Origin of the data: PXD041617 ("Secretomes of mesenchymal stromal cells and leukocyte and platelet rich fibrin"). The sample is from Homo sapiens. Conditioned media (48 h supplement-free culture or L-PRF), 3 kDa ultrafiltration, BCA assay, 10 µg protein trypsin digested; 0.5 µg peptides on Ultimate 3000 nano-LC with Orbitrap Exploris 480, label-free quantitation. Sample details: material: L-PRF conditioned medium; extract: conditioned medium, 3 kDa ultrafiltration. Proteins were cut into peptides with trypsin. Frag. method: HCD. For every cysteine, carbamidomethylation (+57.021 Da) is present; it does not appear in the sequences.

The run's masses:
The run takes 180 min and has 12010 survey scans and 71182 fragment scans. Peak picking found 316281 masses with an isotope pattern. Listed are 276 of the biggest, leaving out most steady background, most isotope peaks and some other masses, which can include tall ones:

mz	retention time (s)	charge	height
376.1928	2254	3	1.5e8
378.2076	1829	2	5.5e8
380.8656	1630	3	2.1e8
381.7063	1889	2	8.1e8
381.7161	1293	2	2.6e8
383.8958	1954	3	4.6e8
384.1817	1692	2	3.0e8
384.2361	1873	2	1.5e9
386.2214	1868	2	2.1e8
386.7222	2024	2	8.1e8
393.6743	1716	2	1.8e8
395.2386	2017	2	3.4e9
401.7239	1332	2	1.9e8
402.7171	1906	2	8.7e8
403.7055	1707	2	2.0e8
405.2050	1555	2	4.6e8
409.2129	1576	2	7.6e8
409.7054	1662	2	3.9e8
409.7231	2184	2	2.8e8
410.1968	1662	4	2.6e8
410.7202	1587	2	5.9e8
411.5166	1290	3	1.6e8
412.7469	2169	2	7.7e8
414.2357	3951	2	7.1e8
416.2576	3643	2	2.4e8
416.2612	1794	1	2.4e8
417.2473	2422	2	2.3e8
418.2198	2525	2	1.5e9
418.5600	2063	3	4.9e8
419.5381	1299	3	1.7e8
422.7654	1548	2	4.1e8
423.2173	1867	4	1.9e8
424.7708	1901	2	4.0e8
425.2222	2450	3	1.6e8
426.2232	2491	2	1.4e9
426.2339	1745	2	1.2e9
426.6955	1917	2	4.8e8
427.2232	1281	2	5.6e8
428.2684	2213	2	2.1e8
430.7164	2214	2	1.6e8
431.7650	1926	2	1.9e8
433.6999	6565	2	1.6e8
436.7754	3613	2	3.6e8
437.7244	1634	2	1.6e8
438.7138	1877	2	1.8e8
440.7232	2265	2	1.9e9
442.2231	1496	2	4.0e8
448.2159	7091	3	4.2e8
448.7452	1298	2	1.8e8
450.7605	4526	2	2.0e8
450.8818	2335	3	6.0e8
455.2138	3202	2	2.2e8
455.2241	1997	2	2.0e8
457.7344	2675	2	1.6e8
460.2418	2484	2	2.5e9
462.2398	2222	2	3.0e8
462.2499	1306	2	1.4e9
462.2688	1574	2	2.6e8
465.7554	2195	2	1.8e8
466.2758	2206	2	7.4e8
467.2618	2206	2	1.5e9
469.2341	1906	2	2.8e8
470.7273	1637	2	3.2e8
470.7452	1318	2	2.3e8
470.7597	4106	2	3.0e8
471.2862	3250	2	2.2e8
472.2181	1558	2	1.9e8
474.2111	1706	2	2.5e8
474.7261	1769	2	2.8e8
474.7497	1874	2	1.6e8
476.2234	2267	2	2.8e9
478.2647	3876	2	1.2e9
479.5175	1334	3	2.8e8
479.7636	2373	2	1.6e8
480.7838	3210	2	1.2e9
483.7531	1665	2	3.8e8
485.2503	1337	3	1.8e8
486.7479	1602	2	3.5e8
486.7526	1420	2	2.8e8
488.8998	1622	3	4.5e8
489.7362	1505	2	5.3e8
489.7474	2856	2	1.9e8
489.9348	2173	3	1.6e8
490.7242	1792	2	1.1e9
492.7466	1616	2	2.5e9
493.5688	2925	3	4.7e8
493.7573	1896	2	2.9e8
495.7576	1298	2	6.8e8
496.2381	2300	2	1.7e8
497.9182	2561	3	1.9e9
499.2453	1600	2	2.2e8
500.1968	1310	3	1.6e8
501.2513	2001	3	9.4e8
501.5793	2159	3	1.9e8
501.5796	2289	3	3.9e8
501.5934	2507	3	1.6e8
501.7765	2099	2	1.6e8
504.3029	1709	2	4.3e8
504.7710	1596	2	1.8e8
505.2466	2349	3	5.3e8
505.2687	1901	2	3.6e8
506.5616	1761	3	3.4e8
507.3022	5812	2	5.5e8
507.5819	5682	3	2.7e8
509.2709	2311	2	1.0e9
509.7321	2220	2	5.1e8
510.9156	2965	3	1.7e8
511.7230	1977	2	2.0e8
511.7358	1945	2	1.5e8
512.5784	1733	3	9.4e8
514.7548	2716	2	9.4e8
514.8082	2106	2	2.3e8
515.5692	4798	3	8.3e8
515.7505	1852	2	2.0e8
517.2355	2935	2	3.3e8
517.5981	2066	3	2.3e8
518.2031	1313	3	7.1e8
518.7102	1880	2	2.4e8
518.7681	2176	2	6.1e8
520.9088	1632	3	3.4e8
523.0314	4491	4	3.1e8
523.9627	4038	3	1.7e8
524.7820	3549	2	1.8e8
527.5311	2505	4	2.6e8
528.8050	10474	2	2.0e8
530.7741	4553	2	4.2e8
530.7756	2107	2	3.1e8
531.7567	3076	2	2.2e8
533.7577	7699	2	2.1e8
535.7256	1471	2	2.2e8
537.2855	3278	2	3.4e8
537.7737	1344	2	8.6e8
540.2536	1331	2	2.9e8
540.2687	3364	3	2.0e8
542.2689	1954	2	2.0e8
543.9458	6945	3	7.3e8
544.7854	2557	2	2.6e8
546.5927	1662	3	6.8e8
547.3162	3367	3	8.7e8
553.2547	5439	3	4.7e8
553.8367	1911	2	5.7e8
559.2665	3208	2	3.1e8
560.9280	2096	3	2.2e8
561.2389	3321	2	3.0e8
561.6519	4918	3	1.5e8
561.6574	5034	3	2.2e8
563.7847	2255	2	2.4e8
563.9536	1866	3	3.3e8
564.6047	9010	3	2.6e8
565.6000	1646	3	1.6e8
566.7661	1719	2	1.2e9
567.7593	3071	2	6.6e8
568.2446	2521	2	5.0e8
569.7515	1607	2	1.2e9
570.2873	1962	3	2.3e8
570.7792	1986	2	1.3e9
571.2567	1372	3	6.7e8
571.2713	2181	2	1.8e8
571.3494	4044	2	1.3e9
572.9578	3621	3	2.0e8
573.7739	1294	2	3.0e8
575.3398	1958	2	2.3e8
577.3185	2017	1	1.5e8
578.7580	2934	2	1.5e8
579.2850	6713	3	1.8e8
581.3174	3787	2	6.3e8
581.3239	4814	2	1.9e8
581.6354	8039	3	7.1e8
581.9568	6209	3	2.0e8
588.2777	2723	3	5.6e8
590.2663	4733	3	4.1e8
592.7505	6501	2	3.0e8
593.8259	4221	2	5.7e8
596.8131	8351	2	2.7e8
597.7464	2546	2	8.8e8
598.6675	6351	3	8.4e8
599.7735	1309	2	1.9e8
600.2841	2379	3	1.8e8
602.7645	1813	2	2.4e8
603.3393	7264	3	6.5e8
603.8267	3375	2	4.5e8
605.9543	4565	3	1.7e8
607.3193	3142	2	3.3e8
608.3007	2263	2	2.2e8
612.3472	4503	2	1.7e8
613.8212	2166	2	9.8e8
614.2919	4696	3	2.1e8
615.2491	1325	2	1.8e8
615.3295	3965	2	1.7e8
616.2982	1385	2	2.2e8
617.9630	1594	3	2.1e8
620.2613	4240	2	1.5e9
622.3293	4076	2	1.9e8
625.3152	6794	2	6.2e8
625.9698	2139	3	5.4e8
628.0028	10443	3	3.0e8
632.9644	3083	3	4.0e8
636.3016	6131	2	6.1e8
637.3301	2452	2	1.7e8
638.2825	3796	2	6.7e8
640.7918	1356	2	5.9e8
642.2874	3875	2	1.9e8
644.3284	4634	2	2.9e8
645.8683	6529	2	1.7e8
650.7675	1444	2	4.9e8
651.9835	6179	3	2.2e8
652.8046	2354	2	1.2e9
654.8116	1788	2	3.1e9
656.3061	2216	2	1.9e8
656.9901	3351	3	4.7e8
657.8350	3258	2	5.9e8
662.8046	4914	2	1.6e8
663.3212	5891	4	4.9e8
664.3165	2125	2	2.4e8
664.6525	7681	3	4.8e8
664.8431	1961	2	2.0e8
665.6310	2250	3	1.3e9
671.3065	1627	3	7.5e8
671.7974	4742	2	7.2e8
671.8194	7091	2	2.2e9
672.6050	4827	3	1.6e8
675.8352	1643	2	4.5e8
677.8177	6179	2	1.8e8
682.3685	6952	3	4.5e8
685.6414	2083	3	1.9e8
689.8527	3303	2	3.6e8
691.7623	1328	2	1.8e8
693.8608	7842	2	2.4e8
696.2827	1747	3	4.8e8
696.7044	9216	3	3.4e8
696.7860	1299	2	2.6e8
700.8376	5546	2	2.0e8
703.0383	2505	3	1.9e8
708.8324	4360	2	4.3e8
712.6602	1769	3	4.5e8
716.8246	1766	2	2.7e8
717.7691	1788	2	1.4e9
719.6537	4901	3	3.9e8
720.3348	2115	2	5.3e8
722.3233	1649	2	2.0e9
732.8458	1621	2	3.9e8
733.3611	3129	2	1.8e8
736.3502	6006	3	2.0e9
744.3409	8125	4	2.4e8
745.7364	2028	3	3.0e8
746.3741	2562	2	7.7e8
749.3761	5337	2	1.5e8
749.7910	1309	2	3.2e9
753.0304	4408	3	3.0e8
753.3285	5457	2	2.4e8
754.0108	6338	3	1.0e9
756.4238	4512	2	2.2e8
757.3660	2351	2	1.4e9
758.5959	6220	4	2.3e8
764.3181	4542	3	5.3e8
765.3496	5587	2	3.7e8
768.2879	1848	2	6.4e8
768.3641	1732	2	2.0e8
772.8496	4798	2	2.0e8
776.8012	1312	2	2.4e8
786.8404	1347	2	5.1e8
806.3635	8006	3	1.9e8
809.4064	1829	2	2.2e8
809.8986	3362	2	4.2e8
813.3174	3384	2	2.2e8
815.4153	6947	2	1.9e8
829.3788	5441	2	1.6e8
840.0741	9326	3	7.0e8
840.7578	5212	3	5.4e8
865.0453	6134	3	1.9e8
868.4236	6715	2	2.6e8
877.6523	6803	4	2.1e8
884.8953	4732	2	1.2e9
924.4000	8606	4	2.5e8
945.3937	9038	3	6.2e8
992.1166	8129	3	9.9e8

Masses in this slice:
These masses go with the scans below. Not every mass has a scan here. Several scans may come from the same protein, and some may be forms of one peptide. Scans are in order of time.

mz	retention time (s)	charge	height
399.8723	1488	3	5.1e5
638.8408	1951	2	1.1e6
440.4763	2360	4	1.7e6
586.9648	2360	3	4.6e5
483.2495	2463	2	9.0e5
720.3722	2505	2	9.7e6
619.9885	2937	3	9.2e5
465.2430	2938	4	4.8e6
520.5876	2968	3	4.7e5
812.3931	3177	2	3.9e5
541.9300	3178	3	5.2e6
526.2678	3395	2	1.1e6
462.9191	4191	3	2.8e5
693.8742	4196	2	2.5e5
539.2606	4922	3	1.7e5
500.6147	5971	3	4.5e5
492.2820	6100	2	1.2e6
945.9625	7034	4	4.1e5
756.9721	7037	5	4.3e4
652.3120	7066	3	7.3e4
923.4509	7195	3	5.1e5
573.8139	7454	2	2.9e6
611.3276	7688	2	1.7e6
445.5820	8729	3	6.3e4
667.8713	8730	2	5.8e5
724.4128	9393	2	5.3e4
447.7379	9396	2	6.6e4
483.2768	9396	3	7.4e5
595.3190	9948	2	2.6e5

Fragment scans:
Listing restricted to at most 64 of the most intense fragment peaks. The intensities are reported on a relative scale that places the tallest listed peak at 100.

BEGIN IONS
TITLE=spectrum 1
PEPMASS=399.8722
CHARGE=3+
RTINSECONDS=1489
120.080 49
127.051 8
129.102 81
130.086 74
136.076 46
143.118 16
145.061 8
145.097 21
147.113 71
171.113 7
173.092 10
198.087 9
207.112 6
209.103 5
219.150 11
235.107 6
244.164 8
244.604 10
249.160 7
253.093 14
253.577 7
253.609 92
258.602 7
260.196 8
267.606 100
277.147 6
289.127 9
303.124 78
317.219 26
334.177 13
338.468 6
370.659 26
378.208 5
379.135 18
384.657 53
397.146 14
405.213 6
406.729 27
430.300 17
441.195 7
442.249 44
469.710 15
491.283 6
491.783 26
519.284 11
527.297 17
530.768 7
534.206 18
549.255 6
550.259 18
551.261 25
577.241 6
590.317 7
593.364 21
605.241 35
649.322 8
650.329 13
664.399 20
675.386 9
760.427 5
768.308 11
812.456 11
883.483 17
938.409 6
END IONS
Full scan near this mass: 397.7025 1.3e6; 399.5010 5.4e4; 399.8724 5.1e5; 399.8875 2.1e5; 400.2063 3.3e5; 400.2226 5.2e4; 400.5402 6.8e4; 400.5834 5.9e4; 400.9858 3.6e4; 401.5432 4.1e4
Peak labels:
y1 +K 147.113
y2 +L 260.196
y3 +G 317.219
y4 +I 430.300
y5 +Y 593.364
y6 +A 664.399
y10++ 530.768
b2 +HD 253.093
b2++ 127.051
b4 +GS 397.146
b5 +H 534.206
b5++ 267.606
b6 +A 605.241
b6++ 303.124
b7 +Y 768.308
b7++ 384.657
b8++ +I 441.195
b9 +G 938.409
b9++ 469.710
y1-H2O 129.102
y1-NH3 130.086
b4-H2O 379.135
b5-H2O++ 258.602
int(IG-CO) 143.118
int(GS) 145.061
int(IG) 171.113
int(AY-CO) 207.112
int(HA) 209.103
int(AY) 235.107
int(YIG) 334.177
int(AYIG) 405.213
imm. Y 136.076
Candidate sequences:
- HDGSHAYIGLK (secure, 99%)
From: von Willebrand factor (VWF, P04275)

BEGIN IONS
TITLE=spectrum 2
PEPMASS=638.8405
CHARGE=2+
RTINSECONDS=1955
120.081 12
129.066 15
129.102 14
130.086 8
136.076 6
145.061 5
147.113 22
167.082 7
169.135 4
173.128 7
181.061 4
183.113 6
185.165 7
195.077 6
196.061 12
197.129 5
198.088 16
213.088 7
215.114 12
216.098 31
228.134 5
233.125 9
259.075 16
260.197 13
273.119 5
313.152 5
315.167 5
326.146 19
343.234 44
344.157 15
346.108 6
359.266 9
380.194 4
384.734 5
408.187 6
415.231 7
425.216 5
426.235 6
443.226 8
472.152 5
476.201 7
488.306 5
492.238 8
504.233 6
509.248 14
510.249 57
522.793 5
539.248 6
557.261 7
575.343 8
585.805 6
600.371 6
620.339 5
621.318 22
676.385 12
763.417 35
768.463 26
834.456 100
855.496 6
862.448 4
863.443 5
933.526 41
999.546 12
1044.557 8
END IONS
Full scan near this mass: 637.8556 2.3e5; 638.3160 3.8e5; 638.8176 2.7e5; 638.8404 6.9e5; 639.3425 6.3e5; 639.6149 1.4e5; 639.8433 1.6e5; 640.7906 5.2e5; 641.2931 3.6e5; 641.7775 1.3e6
Peak labels:
y1 +K 147.113
y2 +L 260.197
y3 +V 359.266
y4 +E 488.306
y5 +S 575.343
y6 +T 676.385
y7 +S 763.417
y8 +A 834.456
y9 +V 933.526
b2 +AG 129.066
b3 +S 216.098
b4 +Q 344.157
b5 +V 443.226
y1-H2O 129.102
y1-NH3 130.086
y10-NH3 1044.557
b3-H2O 198.088
b4-H2O 326.146
b5-H2O 425.216
a5 415.231
int(GS) 145.061
int(QV) 228.134
int(GSQ) 273.119
int(SQV) 315.167
Candidate sequences:
- AGSQVASTSEVLK (secure, 99%)
From: von Willebrand factor (VWF, P04275)

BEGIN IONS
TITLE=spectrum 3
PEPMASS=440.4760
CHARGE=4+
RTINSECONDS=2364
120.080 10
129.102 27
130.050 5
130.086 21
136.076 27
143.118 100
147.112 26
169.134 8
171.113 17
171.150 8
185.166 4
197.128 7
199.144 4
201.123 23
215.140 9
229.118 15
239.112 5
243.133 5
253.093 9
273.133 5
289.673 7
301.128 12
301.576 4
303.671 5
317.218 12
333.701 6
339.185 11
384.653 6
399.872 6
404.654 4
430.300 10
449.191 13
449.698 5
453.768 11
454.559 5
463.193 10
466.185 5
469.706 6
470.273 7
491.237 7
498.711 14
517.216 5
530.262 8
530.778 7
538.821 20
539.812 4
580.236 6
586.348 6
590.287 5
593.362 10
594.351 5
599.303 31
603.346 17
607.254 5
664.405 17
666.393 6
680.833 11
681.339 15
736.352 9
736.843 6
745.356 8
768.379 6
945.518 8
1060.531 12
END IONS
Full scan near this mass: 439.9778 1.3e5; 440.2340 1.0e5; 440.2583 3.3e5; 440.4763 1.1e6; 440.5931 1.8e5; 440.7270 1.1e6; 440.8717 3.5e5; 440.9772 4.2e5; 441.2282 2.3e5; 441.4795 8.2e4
Relative to scan 1, this peptide measures about 561.28 Da heavier. Shared peaks include that scan's y1, y3, y4, y5, y6 and y10++.
Peak labels:
y1 +K 147.112
y3 +GL 317.218
y4 +I 430.300
y5 +Y 593.362
y6 +A 664.405
y9 +GSH 945.518
y10 +D 1060.531
y10++ 530.778
y11++ +H 599.303
y11+++ 399.872
y12++ +Y 680.833
y13++ +E 745.356
y14+++ +V 530.262
b2 +AV 171.113
y1-H2O 129.102
y1-NH3 130.086
y13-H2O++ 736.352
y13-NH3++ 736.843
b6-H2O 681.339
a2 143.118
int(VV-CO) 171.150
int(VV) 199.144
int(VE-CO) 201.123
int(VE) 229.118
int(HD) 253.093
int(YH-CO) 273.133
int(YH) 301.128
imm. Y 136.076
Candidate sequences:
- AVVEYHDGSHAYIGLK (secure, 99%)
From: von Willebrand factor (VWF, P04275)

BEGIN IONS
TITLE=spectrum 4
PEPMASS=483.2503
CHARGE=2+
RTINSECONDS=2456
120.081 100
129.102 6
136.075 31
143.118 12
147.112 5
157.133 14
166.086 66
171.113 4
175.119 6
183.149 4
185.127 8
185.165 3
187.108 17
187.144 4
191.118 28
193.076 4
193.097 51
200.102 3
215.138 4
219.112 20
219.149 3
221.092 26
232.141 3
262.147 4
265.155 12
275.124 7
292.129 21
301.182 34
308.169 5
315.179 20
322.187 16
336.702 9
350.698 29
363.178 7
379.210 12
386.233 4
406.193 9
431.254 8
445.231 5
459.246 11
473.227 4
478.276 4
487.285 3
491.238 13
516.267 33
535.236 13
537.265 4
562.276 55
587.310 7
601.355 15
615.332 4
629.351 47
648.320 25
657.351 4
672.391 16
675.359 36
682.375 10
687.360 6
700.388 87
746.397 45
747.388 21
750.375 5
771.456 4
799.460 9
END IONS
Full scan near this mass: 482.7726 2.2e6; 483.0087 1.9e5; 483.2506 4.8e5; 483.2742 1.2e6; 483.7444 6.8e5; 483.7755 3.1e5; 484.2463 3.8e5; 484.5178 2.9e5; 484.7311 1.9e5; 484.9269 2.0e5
Peak labels:
y1 +K 147.112
y4 +GSD 406.193
y5 +E 535.236
y6 +L 648.320
y7 +V 747.388
b2 +AF 219.112
y1-H2O 129.102
a2 191.118
imm. F 120.081
Candidate sequences:
- AFVLEGSDK (favoured, 80%)
From: von Willebrand factor (VWF, P04275), if the peptide is right

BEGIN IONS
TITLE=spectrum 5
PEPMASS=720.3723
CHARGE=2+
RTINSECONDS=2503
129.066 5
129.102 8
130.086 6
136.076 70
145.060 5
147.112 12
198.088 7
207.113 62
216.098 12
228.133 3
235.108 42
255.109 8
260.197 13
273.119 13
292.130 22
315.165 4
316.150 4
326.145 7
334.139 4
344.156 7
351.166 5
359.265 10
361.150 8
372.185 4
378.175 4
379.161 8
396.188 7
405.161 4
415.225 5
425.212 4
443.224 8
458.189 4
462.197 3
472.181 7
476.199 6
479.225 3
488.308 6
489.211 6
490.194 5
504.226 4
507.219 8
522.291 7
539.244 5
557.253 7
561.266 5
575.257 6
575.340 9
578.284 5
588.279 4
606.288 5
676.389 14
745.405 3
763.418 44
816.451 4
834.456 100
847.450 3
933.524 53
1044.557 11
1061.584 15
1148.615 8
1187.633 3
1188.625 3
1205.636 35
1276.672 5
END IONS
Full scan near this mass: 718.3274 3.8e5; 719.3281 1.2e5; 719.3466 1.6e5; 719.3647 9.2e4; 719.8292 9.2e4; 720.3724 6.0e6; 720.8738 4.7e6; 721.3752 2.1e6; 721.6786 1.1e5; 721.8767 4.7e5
Against scan 2, the neutral mass is about 163.06 Da heavier. Recurring here: scan 2's y2, y3, y4, y5, y6, y7, y8 and y9. Shifted by that mass: that scan's b2 to 292.130 (b3 here), b3 to 379.161 (b4 here), b4 to 507.219 (b5 here), b5 to 606.288 (b6 here).
Peak labels:
y1 +K 147.112
y2 +L 260.197
y3 +V 359.265
y4 +E 488.308
y5 +S 575.340
y6 +T 676.389
y7 +S 763.418
y8 +A 834.456
y9 +V 933.524
y10 +Q 1061.584
y11 +S 1148.615
y12 +G 1205.636
y13 +A 1276.672
b2 +YA 235.108
b3 +G 292.130
b4 +S 379.161
b5 +Q 507.219
b6 +V 606.288
y1-H2O 129.102
y1-NH3 130.086
y7-H2O 745.405
y8-H2O 816.451
y10-NH3 1044.557
y10-H2O++ 522.291
y12-H2O 1187.633
b4-H2O 361.150
b5-H2O 489.211
b5-NH3 490.194
b6-H2O 588.279
a2 207.113
a4 351.166
a5 479.225
int(AG) 129.066
int(GS) 145.060
int(SQ-H2O) 198.088
int(SQ) 216.098
int(QV) 228.133
int(GSQ-H2O) 255.109
int(GSQ) 273.119
int(SQV) 315.165
int(SEV) 316.150
int(AGSQ) 344.156
int(GSQV) 372.185
int(STSE) 405.161
imm. Y 136.076
Candidate sequences:
- YAGSQVASTSEVLK (secure, 99%)
From: von Willebrand factor (VWF, P04275)

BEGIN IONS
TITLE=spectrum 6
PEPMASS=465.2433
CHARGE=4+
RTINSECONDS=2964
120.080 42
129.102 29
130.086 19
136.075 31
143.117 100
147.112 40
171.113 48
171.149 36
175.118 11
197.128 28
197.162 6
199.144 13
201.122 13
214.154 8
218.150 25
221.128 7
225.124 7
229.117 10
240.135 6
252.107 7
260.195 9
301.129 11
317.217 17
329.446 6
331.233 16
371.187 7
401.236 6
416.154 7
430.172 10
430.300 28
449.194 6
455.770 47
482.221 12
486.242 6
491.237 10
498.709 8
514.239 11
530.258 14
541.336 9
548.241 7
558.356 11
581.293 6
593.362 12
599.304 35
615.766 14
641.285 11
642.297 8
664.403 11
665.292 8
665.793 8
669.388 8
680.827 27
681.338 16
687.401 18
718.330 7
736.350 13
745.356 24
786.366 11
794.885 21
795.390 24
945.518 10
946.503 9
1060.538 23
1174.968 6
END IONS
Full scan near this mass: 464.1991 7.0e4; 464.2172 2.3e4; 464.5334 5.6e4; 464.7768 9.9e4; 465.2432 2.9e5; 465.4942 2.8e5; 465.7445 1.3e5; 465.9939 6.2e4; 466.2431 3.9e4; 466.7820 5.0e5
Against scan 3, the neutral mass is about 99.07 Da heavier. The peaks in common include scan 3's y5, y6, y9, y10, y11++, y12++, y13++ and y14+++.
Peak labels:
y1 +K 147.112
y2 +L 260.195
y3 +G 317.217
y4 +I 430.300
y5 +Y 593.362
y6 +A 664.403
y7++ +H 401.236
y9 +GS 945.518
y10 +D 1060.538
y11++ +H 599.304
y12++ +Y 680.827
y13++ +E 745.356
y14++ +V 794.885
y14+++ 530.258
b2 +VA 171.113
y1-H2O 129.102
y1-NH3 130.086
y13-H2O++ 736.350
y14-NH3++ 786.366
a2 143.117
int(VV-CO) 171.149
int(VV) 199.144
int(VE-CO) 201.122
int(VE) 229.117
int(YH) 301.129
int(YHD) 416.154
int(EYH) 430.172
imm. Y 136.075
y14++ iso1 795.390
Candidate sequences:
- VAVVEYHDGSHAYIGLK (secure, 99%)
From: von Willebrand factor (VWF, P04275)

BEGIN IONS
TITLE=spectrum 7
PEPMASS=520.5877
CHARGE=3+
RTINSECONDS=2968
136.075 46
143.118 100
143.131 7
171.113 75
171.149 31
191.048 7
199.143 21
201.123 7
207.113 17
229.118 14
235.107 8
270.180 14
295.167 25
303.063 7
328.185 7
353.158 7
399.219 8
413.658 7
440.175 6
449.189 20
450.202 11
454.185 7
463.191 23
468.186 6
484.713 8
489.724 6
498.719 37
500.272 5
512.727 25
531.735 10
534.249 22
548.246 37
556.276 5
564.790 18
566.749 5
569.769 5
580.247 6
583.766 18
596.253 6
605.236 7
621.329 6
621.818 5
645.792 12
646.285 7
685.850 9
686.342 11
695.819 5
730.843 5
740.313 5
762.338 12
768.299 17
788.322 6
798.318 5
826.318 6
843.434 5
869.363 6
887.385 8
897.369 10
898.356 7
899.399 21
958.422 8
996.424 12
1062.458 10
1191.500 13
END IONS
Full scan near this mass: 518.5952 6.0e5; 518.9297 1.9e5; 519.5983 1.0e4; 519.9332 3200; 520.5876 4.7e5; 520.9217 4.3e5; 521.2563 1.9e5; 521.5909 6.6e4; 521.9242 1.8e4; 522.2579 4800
Compared with scan 6, the neutral mass is about 298.20 Da lighter. Shared peaks include scan 6's b2. Shifted by that mass, divided by the ion's charge: that scan's y5 to 295.167 (y2 here), y10 to 762.338 (y7 here), y11++ to 450.202 (y8++ here), y12++ to 531.735 (y9++ here), y13++ to 596.253 (y10++ here).
Peak labels:
y2 +YI 295.167
y7 762.338
y8 +H 899.399
y8++ 450.202
y9 +Y 1062.458
y9++ 531.735
y10 +E 1191.500
y10++ 596.253
y11++ +V 645.792
y13++ +AV 730.843
b2 +VA 171.113
b3 +V 270.180
a2 143.118
int(VVE) 328.185
int(GSHA) 353.158
imm. Y 136.075
Candidate sequences:
- VAVVEYHDGSHAYI (secure, 99%)
From: von Willebrand factor (VWF, P04275)

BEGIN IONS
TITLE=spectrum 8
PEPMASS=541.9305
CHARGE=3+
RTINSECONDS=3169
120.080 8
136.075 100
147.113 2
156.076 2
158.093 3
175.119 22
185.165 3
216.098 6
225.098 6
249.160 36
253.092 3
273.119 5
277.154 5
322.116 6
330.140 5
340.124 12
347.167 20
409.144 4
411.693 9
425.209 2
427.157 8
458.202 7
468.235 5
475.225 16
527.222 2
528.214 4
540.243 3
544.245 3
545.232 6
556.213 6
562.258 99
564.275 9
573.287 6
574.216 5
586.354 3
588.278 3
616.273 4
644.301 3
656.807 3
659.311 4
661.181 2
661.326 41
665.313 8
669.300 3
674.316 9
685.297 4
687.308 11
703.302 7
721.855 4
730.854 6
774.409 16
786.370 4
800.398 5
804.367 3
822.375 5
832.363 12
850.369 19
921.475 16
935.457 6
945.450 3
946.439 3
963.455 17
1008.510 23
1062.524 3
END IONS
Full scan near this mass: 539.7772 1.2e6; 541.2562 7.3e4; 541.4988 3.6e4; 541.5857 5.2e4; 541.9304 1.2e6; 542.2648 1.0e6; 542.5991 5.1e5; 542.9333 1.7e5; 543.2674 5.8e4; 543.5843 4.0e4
Peak labels:
y1 +R 175.119
y3 +GD 347.167
y4 +Q 475.225
y5 +S 562.258
y6 +V 661.326
y7 +L 774.409
y8 +F 921.475
y9 +S 1008.510
y10++ +H 573.287
y12++ +SD 674.316
y13++ +L 730.854
b2 +YL 277.154
b5 +SDH 616.273
b6 +S 703.302
b7 +F 850.369
b8 +L 963.455
b9 +V 1062.524
y1-NH3 158.093
y2-NH3 273.119
y3-NH3 330.140
y4-NH3 458.202
y5-H2O 544.245
y5-NH3 545.232
y6-NH3 644.301
y12-H2O++ 665.313
y13-H2O++ 721.855
b6-H2O 685.297
b7-H2O 832.363
b8-H2O 945.450
b12-NH3++ 659.311
a2 249.160
a5 588.278
a7 822.375
a8 935.457
int(SQ) 216.098
int(HS) 225.098
int(DH) 253.092
int(SDH-H2O) 322.116
int(SDH) 340.124
int(SDHS) 427.157
imm. F 120.080
imm. Y 136.075
Candidate sequences:
- YLSDHSFLVSQGDR (secure, 99%)
From: von Willebrand factor (VWF, P04275)

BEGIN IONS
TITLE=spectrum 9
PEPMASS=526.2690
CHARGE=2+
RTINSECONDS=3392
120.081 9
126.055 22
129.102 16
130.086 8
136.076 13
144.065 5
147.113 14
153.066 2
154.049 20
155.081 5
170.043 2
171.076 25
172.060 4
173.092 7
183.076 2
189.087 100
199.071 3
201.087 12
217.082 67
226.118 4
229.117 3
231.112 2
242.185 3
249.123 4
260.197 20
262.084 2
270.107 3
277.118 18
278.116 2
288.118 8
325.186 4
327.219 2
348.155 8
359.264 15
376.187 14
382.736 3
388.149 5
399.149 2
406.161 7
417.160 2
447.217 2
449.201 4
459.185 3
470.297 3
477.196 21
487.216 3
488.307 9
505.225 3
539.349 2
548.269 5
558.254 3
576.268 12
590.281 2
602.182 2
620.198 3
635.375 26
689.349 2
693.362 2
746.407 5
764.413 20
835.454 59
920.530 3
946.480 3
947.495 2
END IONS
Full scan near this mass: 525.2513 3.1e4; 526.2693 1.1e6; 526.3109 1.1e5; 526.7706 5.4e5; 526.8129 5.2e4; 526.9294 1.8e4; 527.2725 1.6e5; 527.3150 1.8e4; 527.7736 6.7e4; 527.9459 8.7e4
Peak labels:
y1 +K 147.113
y2 +L 260.197
y3 +V 359.264
y4 +E 488.307
y5 +F 635.375
y6 +E 764.413
y7 +A 835.454
b2 +SE 217.082
b3 +A 288.118
b4 +E 417.160
y1-H2O 129.102
y1-NH3 130.086
y2-H2O 242.185
y4-H2O 470.297
y6-H2O 746.407
y8-H2O 946.480
b2-H2O 199.071
b3-H2O 270.107
b4-H2O 399.149
a2 189.087
int(EA-CO) 173.092
int(EA-H2O) 183.076
int(EA) 201.087
int(EV) 229.117
int(EF-CO) 249.123
int(EF) 277.118
int(AEF) 348.155
int(FEV) 376.187
int(EFE-H2O) 388.149
int(EFE) 406.161
int(EAEF) 477.196
int(EFEV) 505.225
imm. F 120.081
Candidate sequences:
- SEAEFEVLK (secure, 99%)
From: von Willebrand factor (VWF, P04275)

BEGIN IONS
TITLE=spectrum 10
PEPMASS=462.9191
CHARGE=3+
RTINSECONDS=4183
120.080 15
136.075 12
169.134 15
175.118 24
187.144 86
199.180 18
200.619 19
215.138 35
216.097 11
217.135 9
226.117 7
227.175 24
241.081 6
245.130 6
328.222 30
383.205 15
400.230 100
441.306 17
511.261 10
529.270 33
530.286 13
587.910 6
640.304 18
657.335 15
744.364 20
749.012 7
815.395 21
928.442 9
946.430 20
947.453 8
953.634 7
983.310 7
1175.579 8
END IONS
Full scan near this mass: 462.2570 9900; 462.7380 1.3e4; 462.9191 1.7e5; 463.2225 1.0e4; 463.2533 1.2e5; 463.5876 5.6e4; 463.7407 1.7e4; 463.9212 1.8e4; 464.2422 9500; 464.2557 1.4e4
Peak labels:
y1 +R 175.118
y3 +PQ 400.230
y3++ 200.619
y4 +E 529.270
y5 +Q 657.335
y6 +S 744.364
y7 +A 815.395
y8 +M 946.430
b2 +TL 215.138
b3 +L 328.222
b4 +L 441.306
y3-NH3 383.205
y4-H2O 511.261
y5-NH3 640.304
y8-H2O 928.442
a2 187.144
int(LL-CO) 199.180
int(SQ) 216.097
int(LM-CO) 217.135
int(PQ) 226.117
int(LL) 227.175
int(LM) 245.130
Candidate sequences:
- TLLLMASQEPQR (secure, 99%)
From: von Willebrand factor (VWF, P04275)

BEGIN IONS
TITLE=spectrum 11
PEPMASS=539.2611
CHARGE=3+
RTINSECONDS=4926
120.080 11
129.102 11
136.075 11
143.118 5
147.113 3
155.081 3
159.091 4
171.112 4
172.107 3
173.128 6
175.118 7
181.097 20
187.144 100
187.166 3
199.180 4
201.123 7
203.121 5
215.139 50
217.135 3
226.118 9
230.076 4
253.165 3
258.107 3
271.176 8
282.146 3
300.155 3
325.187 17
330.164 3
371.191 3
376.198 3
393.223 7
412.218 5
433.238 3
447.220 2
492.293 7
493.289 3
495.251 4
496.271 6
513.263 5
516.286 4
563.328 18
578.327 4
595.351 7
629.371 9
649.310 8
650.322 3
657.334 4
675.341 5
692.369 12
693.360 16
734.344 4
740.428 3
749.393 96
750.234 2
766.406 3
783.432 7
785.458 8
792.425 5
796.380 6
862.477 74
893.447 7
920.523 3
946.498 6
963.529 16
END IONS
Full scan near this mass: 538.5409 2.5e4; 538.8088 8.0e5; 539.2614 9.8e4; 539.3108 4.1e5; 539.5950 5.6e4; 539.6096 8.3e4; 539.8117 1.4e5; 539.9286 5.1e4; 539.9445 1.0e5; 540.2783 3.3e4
Peak labels:
y1 +K 147.113
y4 +AQS 433.238
y6 +SE 649.310
y7 +F 796.380
y8++ +P 447.220
y1-H2O 129.102
y13-NH3++ 734.344
a2 203.121
imm. F 120.080
imm. Y 136.075
Candidate sequences:
- MVTVEYPFSEAQSK (favoured, 70%)
From: von Willebrand factor (VWF, P04275), if the peptide is right

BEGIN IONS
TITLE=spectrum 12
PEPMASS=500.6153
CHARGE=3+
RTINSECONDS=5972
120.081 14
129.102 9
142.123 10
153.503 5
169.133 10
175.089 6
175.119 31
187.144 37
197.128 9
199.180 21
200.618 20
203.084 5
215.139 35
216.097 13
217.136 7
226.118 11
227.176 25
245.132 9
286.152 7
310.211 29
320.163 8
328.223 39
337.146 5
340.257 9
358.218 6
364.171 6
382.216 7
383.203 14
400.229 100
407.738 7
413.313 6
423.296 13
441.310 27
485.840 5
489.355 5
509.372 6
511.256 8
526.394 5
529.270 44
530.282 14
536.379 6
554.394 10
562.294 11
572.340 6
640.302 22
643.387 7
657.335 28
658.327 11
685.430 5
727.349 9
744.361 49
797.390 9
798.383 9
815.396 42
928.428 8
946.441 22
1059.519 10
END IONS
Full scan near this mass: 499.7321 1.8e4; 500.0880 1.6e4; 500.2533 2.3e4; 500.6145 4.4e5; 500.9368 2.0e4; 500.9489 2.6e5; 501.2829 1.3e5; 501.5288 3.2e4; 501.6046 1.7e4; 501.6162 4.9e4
Compared with scan 10, the neutral mass is about 113.09 Da heavier. The peaks in common include that scan's y1, y3, y3++, y4, y5, y6, y7 and y8. Moved by the same mass: scan 10's b2 to 328.223 (b3 here), b3 to 441.310 (b4 here), b4 to 554.394 (b5 here).
Peak labels:
y1 +R 175.119
y3 +PQ 400.229
y3++ 200.618
y4 +E 529.270
y5 +Q 657.335
y6 +S 744.361
y7 +A 815.396
y8 +M 946.441
y9 +L 1059.519
b2 +IT 215.139
b3 +L 328.223
b4 +L 441.310
b5 +L 554.394
b6 +M 685.430
y2-NH3 286.152
y3-NH3 383.203
y4-H2O 511.256
y5-NH3 640.302
y5-H2O++ 320.163
y6-NH3++ 364.171
y7-H2O 797.390
y7-NH3 798.383
y8-H2O 928.428
b2-H2O 197.128
b3-H2O 310.211
b4-H2O 423.296
b5-H2O 536.379
a2 187.144
a4 413.313
a5 526.394
int(MA-CO) 175.089
int(LL-CO) 199.180
int(MA) 203.084
int(SQ) 216.097
int(LM-CO) 217.136
int(PQ) 226.118
int(LL) 227.176
int(LM) 245.132
int(LLL) 340.257
int(LLM) 358.218
Candidate sequences:
- ITLLLMASQEPQR (secure, 99%)
From: von Willebrand factor (VWF, P04275)

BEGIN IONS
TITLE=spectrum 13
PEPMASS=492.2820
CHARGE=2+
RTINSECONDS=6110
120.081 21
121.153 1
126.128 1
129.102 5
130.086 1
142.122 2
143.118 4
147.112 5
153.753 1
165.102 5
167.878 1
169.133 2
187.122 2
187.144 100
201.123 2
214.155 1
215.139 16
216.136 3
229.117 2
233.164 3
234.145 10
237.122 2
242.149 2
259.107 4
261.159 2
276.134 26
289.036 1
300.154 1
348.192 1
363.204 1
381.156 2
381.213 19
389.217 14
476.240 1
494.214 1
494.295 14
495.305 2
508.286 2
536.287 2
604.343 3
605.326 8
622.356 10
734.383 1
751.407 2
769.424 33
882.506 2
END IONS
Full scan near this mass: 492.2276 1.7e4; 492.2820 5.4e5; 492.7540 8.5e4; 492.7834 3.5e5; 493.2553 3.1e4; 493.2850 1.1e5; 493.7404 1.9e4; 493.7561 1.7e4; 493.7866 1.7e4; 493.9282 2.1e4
Peak labels:
y1 +K 147.112
y2 +S 234.145
y3 +F 381.213
y4 +I 494.295
y5 +Q 622.356
y6 +F 769.424
y7 +L 882.506
b2 +TL 215.139
y1-H2O 129.102
y1-NH3 130.086
y2-H2O 216.136
y3-H2O 363.204
y5-H2O 604.343
y5-NH3 605.326
y6-H2O 751.407
a2 187.144
int(QI-CO) 214.155
int(LF-CO) 233.164
int(QI) 242.149
int(LF) 261.159
int(FQ) 276.134
int(IFS) 348.192
int(LFQ) 389.217
int(FQIF) 536.287
imm. F 120.081
Candidate sequences:
- TLFQIFSK (secure, 99%)
From: von Willebrand factor (VWF, P04275)

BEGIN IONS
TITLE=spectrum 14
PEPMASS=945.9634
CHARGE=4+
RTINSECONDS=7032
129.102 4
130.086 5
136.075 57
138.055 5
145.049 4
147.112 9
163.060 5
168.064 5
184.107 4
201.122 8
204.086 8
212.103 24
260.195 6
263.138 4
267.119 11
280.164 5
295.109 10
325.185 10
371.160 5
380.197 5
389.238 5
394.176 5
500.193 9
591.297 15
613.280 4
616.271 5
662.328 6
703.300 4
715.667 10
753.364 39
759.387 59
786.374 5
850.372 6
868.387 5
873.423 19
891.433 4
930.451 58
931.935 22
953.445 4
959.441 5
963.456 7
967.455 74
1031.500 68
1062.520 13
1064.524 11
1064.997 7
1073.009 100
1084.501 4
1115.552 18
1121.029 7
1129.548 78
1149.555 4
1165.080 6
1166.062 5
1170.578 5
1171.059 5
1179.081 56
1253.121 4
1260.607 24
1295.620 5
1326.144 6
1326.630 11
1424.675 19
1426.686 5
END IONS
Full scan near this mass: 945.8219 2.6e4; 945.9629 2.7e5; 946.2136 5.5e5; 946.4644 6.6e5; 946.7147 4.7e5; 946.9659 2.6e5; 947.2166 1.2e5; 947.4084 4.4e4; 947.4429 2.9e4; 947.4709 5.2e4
Compared with scan 8, this peptide measures about 2157.05 Da heavier. Recurring here: that scan's b5, b6, b7, b8 and b9.
Peak labels:
y1 +K 147.112
y2 +I 260.195
y3 +E 389.238
y5 +SD 591.297
y6 +A 662.328
y7 +P 759.387
y7++ 380.197
y8 +N 873.423
y9 +G 930.451
y10 +T 1031.500
y13 +YMV 1424.675
b5 616.271
b6 +S 703.300
b7 +F 850.372
b8 +L 963.456
b9 +V 1062.520
b10 +S 1149.555
b16++ 931.935
b17++ +A 967.455
b19++ +PN 1073.009
b19+++ 715.667
b20++ +L 1129.548
b20+++ 753.364
b21++ +V 1179.081
b22++ +Y 1260.607
y1-H2O 129.102
y1-NH3 130.086
b20-NH3++ 1121.029
int(PN-CO) 184.107
int(LS) 201.122
int(PN) 212.103
int(VY) 263.138
int(YM) 295.109
int(PNL) 325.185
int(VYM) 394.176
int(PASDEI) 613.280
imm. Y 136.075
Candidate sequences:
- YLSDHSFLVSQGDREQAPNLVYMVTGNPASDEIK (secure, 99%)
From: von Willebrand factor (VWF, P04275)

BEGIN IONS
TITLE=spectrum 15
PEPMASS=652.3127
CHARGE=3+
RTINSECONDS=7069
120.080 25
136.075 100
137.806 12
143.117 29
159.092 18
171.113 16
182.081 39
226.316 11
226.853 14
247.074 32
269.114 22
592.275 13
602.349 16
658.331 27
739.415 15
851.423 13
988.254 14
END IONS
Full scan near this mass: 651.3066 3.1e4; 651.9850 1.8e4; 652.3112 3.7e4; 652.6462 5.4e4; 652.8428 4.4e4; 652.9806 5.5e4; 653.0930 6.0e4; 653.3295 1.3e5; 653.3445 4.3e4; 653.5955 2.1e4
Peak labels:
y1 +Y 182.081
y2 +S 269.114
b2 +MD 247.074
b11++ 592.275
imm. Y 136.075
Candidate sequences:
- MDVGQDSIHVTVLQYSY (probable, 90%)
From: von Willebrand factor (VWF, P04275)

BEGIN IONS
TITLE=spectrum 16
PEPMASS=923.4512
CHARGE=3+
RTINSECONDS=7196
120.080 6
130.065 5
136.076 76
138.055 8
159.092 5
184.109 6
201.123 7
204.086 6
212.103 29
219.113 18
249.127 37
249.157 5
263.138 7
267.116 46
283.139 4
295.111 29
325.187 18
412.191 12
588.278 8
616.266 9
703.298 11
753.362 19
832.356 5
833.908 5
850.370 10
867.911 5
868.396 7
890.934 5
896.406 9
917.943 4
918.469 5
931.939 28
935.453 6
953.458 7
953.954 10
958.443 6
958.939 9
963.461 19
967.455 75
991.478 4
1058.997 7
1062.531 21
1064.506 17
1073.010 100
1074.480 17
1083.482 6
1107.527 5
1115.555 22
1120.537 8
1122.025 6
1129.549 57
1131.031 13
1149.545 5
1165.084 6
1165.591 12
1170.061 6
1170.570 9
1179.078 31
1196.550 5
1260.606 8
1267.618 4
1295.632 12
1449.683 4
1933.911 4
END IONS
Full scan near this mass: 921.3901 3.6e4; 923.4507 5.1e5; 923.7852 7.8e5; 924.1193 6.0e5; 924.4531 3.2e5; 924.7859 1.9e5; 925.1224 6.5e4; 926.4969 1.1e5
Compared with scan 14, this peptide measures about 1012.49 Da lighter. The peaks in common include scan 14's b9, b10, b16++, b17++, b19++, b20++, b21++ and b22++. Shifted by that mass: that scan's y13 to 412.191 (y3 here).
Peak labels:
y2 +MV 249.127
y3 +Y 412.191
b5 616.266
b6 +S 703.298
b7 +F 850.370
b8 +L 963.461
b9 +V 1062.531
b10 +S 1149.545
b13 +QGD 1449.683
b15++ +RE 867.911
b16++ +Q 931.939
b17 +A 1933.911
b17++ 967.455
b19++ +PN 1073.010
b20++ +L 1129.549
b21++ +V 1179.078
b22++ +Y 1260.606
b7-H2O 832.356
b17-H2O++ 958.443
b17-NH3++ 958.939
b19-NH3++ 1064.506
b20-H2O++ 1120.537
b21-H2O++ 1170.061
b21-NH3++ 1170.570
a2 249.157
a5 588.278
int(PN-CO) 184.109
int(LS) 201.123
int(PN) 212.103
int(VY) 263.138
int(YM-CO) 267.116
int(APN) 283.139
int(YM) 295.111
int(PNL) 325.187
imm. F 120.080
imm. Y 136.076
Candidate sequences:
- YLSDHSFLVSQGDREQAPNLVYMV (secure, 99%)
From: von Willebrand factor (VWF, P04275)

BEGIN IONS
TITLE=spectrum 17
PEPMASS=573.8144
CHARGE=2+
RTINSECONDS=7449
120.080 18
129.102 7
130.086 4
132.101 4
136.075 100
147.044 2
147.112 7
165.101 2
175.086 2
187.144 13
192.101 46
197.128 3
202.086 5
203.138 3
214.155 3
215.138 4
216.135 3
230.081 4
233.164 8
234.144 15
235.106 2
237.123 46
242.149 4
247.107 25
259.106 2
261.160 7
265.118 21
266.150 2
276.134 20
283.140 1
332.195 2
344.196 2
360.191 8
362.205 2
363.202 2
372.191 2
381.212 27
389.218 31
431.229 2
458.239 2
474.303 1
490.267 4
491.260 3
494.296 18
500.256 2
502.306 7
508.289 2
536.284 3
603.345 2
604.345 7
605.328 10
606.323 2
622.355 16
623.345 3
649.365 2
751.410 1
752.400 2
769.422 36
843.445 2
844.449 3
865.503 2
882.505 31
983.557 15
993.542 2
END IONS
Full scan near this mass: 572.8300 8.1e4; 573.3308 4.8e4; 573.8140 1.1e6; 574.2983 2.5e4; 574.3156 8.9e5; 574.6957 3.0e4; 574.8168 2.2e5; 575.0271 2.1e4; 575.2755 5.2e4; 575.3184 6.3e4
Relative to scan 13, this peptide measures about 163.06 Da heavier. Shared peaks include that scan's y1, y2, y3, y4, y5, y6 and y7.
Peak labels:
y1 +K 147.112
y2 +S 234.144
y3 +F 381.212
y4 +I 494.296
y5 +Q 622.355
y6 +F 769.422
y7 +L 882.505
y8 +T 983.557
b2 +YT 265.118
y1-H2O 129.102
y1-NH3 130.086
y2-H2O 216.135
y3-H2O 363.202
y5-H2O 604.345
y5-NH3 605.328
y6-H2O 751.410
y6-NH3 752.400
b2-H2O 247.107
b3-H2O 360.191
a2 237.123
int(TL-CO) 187.144
int(TL-H2O) 197.128
int(QI-CO) 214.155
int(TL) 215.138
int(LF-CO) 233.164
int(FS) 235.106
int(QI) 242.149
int(LF) 261.160
int(FQ) 276.134
int(TLF-H2O) 344.196
int(TLF) 362.205
int(LFQ) 389.218
int(TLFQ) 490.267
int(FQIF) 536.284
imm. F 120.080
imm. Y 136.075
Candidate sequences:
- YTLFQIFSK (secure, 99%)
From: von Willebrand factor (VWF, P04275)

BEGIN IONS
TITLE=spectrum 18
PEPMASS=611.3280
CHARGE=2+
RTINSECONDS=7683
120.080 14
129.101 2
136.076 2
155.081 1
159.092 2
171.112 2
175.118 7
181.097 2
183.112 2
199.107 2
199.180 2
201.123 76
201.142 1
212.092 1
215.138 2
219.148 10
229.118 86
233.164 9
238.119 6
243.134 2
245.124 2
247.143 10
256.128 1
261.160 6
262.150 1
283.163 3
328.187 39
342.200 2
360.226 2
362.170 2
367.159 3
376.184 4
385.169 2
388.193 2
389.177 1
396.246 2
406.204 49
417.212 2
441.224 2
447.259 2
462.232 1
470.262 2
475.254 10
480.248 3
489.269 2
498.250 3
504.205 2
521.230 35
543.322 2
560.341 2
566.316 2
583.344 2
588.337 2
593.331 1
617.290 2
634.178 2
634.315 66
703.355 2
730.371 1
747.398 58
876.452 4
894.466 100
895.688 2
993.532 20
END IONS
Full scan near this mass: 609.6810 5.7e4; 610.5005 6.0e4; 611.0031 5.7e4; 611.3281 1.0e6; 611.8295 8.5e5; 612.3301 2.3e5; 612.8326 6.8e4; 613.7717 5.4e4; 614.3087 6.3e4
Peak labels:
y1 +R 175.118
y2 +S 262.150
y4 +GS 406.204
y5 +D 521.230
y6 +L 634.315
y7 +L 747.398
y8 +F 894.466
y9 +V 993.532
b2 +DL 229.118
b3 +V 328.187
b4 +F 475.254
b5 +L 588.337
y2-NH3 245.124
y4-H2O 388.193
y4-NH3 389.177
y5-NH3 504.205
y6-NH3 617.290
y7-NH3 730.371
y8-H2O 876.452
a2 201.123
a4 447.259
a5 560.341
int(VF-CO) 219.148
int(FL-CO) 233.164
int(VF) 247.143
int(FL) 261.160
int(LLD) 342.200
int(LVF) 360.226
int(FLLD) 489.269
imm. F 120.080
Candidate sequences:
- DLVFLLDGSSR (secure, 99%)
From: von Willebrand factor (VWF, P04275)

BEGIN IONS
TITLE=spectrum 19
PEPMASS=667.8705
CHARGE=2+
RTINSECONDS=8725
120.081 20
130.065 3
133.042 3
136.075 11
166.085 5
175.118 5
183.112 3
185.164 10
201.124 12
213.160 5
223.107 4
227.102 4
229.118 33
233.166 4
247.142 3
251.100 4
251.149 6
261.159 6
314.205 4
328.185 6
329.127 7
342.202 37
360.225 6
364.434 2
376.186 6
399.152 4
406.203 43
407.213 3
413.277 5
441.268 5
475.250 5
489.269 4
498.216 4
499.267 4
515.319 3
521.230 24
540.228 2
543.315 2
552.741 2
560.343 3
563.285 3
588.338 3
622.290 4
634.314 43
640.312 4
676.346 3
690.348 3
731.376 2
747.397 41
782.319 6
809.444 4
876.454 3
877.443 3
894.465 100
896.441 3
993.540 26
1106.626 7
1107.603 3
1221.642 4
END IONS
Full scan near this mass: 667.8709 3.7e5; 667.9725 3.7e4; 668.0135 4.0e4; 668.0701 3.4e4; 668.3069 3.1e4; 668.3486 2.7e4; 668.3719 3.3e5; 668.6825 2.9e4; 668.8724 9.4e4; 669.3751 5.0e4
Against scan 18, this peptide measures about 113.09 Da heavier. The peaks in common include that scan's y1, y4, y5, y6, y7, y8 and y9. Shifted by that mass: that scan's b2 to 342.202 (b3 here), b3 to 441.268 (b4 here), b4 to 588.338 (b5 here).
Peak labels:
y1 +R 175.118
y4 +GSS 406.203
y5 +D 521.230
y6 +L 634.314
y7 +L 747.397
y8 +F 894.465
y9 +V 993.540
y10 +L 1106.626
y11 +D 1221.642
b2 +LD 229.118
b3 +L 342.202
b4 +V 441.268
b5 +F 588.338
y8-H2O 876.454
y8-NH3 877.443
a2 201.124
a3 314.205
a4 413.277
a5 560.343
int(LV-CO) 185.164
int(LV) 213.160
int(FL-CO) 233.166
int(VF) 247.142
int(FL) 261.159
int(DLV) 328.185
int(LVF) 360.225
int(DLVF) 475.250
int(FLLD) 489.269
imm. F 120.081
Candidate sequences:
- LDLVFLLDGSSR (secure, 99%)
From: von Willebrand factor (VWF, P04275)

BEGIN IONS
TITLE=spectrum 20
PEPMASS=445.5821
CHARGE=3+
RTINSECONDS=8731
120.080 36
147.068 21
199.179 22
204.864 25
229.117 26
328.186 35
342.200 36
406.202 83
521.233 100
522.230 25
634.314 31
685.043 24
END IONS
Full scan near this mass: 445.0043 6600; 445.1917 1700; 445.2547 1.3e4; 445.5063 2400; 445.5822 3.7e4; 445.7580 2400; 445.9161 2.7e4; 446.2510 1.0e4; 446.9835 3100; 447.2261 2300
Same neutral mass as scan 19, in a different charge state and at about the same time. Recurring here: scan 19's b2, b3, y4, y5 and y6.
Peak labels:
y4 406.202
y5 +D 521.233
y6 +L 634.314
b2 +LD 229.117
b3 +L 342.200
int(DLV) 328.186
imm. F 120.080
Candidate sequences:
- LDLVFLLDGSSR (probable, 90%)
From: von Willebrand factor (VWF, P04275)

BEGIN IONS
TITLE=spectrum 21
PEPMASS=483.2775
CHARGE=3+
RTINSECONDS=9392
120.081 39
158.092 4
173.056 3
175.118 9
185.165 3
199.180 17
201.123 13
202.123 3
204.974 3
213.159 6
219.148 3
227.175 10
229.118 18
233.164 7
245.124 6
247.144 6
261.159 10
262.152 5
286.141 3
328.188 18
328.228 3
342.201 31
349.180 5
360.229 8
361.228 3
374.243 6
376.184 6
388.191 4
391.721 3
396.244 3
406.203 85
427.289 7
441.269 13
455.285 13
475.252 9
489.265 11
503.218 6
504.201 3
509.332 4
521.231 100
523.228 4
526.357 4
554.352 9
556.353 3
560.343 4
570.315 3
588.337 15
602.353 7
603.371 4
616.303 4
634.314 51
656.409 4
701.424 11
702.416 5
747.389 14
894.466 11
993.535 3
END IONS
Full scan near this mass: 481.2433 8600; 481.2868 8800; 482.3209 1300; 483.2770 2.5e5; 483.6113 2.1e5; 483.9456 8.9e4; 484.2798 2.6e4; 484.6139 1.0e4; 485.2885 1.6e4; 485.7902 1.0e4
Compared with scan 19, this peptide measures about 113.08 Da heavier. Shared peaks include that scan's y1, y4, y5, y6, y8 and y9. Shifted by that mass: that scan's b2 to 342.201 (b3 here), b3 to 455.285 (b4 here), b4 to 554.352 (b5 here), b5 to 701.424 (b6 here).
Peak labels:
y1 +R 175.118
y2 +S 262.152
y3 +S 349.180
y4 +G 406.203
y5 +D 521.231
y6 +L 634.314
y8 +FL 894.466
y9 +V 993.535
b2 +LL 227.175
b3 +D 342.201
b4 +L 455.285
b5 +V 554.352
b6 +F 701.424
y1-NH3 158.092
y2-NH3 245.124
y4-H2O 388.191
y5-H2O 503.218
y5-NH3 504.201
y6-H2O 616.303
a2 199.180
a4 427.289
a5 526.357
int(DG) 173.056
int(LV-CO) 185.165
int(LD-CO) 201.123
int(LV) 213.159
int(VF-CO) 219.148
int(LD) 229.118
int(FL-CO) 233.164
int(VF) 247.144
int(FL) 261.159
int(LDG) 286.141
int(DLV) 328.188
int(LVF) 360.229
int(FLL) 374.243
int(LDLV) 441.269
int(DLVF) 475.252
imm. F 120.081
Candidate sequences:
- LLDLVFLLDGSSR (secure, 99%)
From: von Willebrand factor (VWF, P04275)

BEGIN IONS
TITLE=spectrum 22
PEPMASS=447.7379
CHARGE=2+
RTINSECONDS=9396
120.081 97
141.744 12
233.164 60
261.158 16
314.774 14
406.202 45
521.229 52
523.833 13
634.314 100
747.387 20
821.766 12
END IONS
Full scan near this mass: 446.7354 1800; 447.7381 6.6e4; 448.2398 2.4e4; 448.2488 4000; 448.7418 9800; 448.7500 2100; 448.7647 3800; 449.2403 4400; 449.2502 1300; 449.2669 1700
Compared with scan 18, this peptide measures about 327.18 Da lighter. The peaks in common include that scan's y4, y5, y6 and y7. Shifted by that mass: scan 18's b5 to 261.158 (b2 here).
Peak labels:
y4 406.202
y5 +D 521.229
y6 +L 634.314
y7 +L 747.387
b2 +FL 261.158
a2 233.164
imm. F 120.081
Candidate sequences:
- FLLDGSSR (secure, 99%)
From: von Willebrand factor (VWF, P04275)

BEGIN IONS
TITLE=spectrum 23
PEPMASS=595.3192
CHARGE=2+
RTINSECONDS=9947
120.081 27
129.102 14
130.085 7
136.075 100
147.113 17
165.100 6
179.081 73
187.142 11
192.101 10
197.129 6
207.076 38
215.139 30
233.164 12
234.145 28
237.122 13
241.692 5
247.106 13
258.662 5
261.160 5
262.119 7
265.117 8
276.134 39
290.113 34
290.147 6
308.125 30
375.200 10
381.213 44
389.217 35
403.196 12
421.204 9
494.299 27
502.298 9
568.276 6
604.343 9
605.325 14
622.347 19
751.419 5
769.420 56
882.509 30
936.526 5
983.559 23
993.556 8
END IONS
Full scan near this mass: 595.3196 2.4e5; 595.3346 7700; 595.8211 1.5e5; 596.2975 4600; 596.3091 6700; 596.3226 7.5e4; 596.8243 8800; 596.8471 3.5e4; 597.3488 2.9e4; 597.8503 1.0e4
Against scan 17, this peptide measures about 43.01 Da heavier. The peaks in common include that scan's y1, y2, y3, y4, y5, y6, y7 and y8. Moved by the same mass: scan 17's b2 to 308.125.
Peak labels:
y1 +K 147.113
y2 +S 234.145
y3 +F 381.213
y4 +I 494.299
y5 +Q 622.347
y6 +F 769.420
y7 +L 882.509
y8 +T 983.559
b1 +(carb)-Y 207.076
b2 +T 308.125
b3 +L 421.204
b4 +F 568.276
y1-H2O 129.102
y1-NH3 130.085
y5-H2O 604.343
y5-NH3 605.325
y6-H2O 751.419
b2-H2O 290.113
b3-H2O 403.196
a1 179.081
int(TL-CO) 187.142
int(TL-H2O) 197.129
int(TL) 215.139
int(LF-CO) 233.164
int(LF) 261.160
int(FQ) 276.134
int(LFQ) 389.217
imm. F 120.081
imm. Y 136.075
Candidate sequences:
- (carb)-YTLFQIFSK (probable, 90%)
From: von Willebrand factor (VWF, P04275)

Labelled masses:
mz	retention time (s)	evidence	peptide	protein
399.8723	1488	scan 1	HDGSHAYIGLK	VWF
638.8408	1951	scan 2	AGSQVASTSEVLK	VWF
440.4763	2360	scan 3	AVVEYHDGSHAYIGLK	VWF
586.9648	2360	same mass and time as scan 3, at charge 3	AVVEYHDGSHAYIGLK	VWF
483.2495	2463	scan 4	AFVLEGSDK (uncertain)	VWF, if the peptide is right
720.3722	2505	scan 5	YAGSQVASTSEVLK	VWF
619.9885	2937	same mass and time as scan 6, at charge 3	VAVVEYHDGSHAYIGLK	VWF
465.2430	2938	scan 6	VAVVEYHDGSHAYIGLK	VWF
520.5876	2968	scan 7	VAVVEYHDGSHAYI	VWF
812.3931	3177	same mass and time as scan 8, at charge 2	YLSDHSFLVSQGDR	VWF
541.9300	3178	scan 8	YLSDHSFLVSQGDR	VWF
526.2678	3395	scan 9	SEAEFEVLK	VWF
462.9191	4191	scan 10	TLLLMASQEPQR	VWF
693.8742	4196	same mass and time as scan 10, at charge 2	TLLLMASQEPQR	VWF
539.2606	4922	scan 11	MVTVEYPFSEAQSK (uncertain)	VWF, if the peptide is right
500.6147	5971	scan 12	ITLLLMASQEPQR	VWF
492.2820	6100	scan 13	TLFQIFSK	VWF
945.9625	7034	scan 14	YLSDHSFLVSQGDREQAPNLVYMVTGNPASDEIK	VWF
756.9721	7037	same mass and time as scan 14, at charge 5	YLSDHSFLVSQGDREQAPNLVYMVTGNPASDEIK	VWF
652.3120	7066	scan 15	MDVGQDSIHVTVLQYSY	VWF
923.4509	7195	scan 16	YLSDHSFLVSQGDREQAPNLVYMV	VWF
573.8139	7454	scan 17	YTLFQIFSK	VWF
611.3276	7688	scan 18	DLVFLLDGSSR	VWF
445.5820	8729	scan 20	LDLVFLLDGSSR	VWF
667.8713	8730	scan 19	LDLVFLLDGSSR	VWF
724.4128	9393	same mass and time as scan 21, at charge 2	LLDLVFLLDGSSR	VWF
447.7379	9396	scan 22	FLLDGSSR	VWF
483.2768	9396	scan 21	LLDLVFLLDGSSR	VWF
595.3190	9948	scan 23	(carb)-YTLFQIFSK	VWF

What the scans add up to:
- Scans 1, 2, 3, 5, 6, 7, 8, 9, 10, 12, 13, 14, 15, 16, 17, 18, 19, 20, 21, 22 and 23: 19 peptides of von Willebrand factor (VWF, P04275). These scans cover residues 1275-1287, 1289-1297, 1316-1332, 1349-1371, 1380-1392, 1528-1544 and 1584-1617 of its 2813 residues. Scans 4 and 11 may belong here too.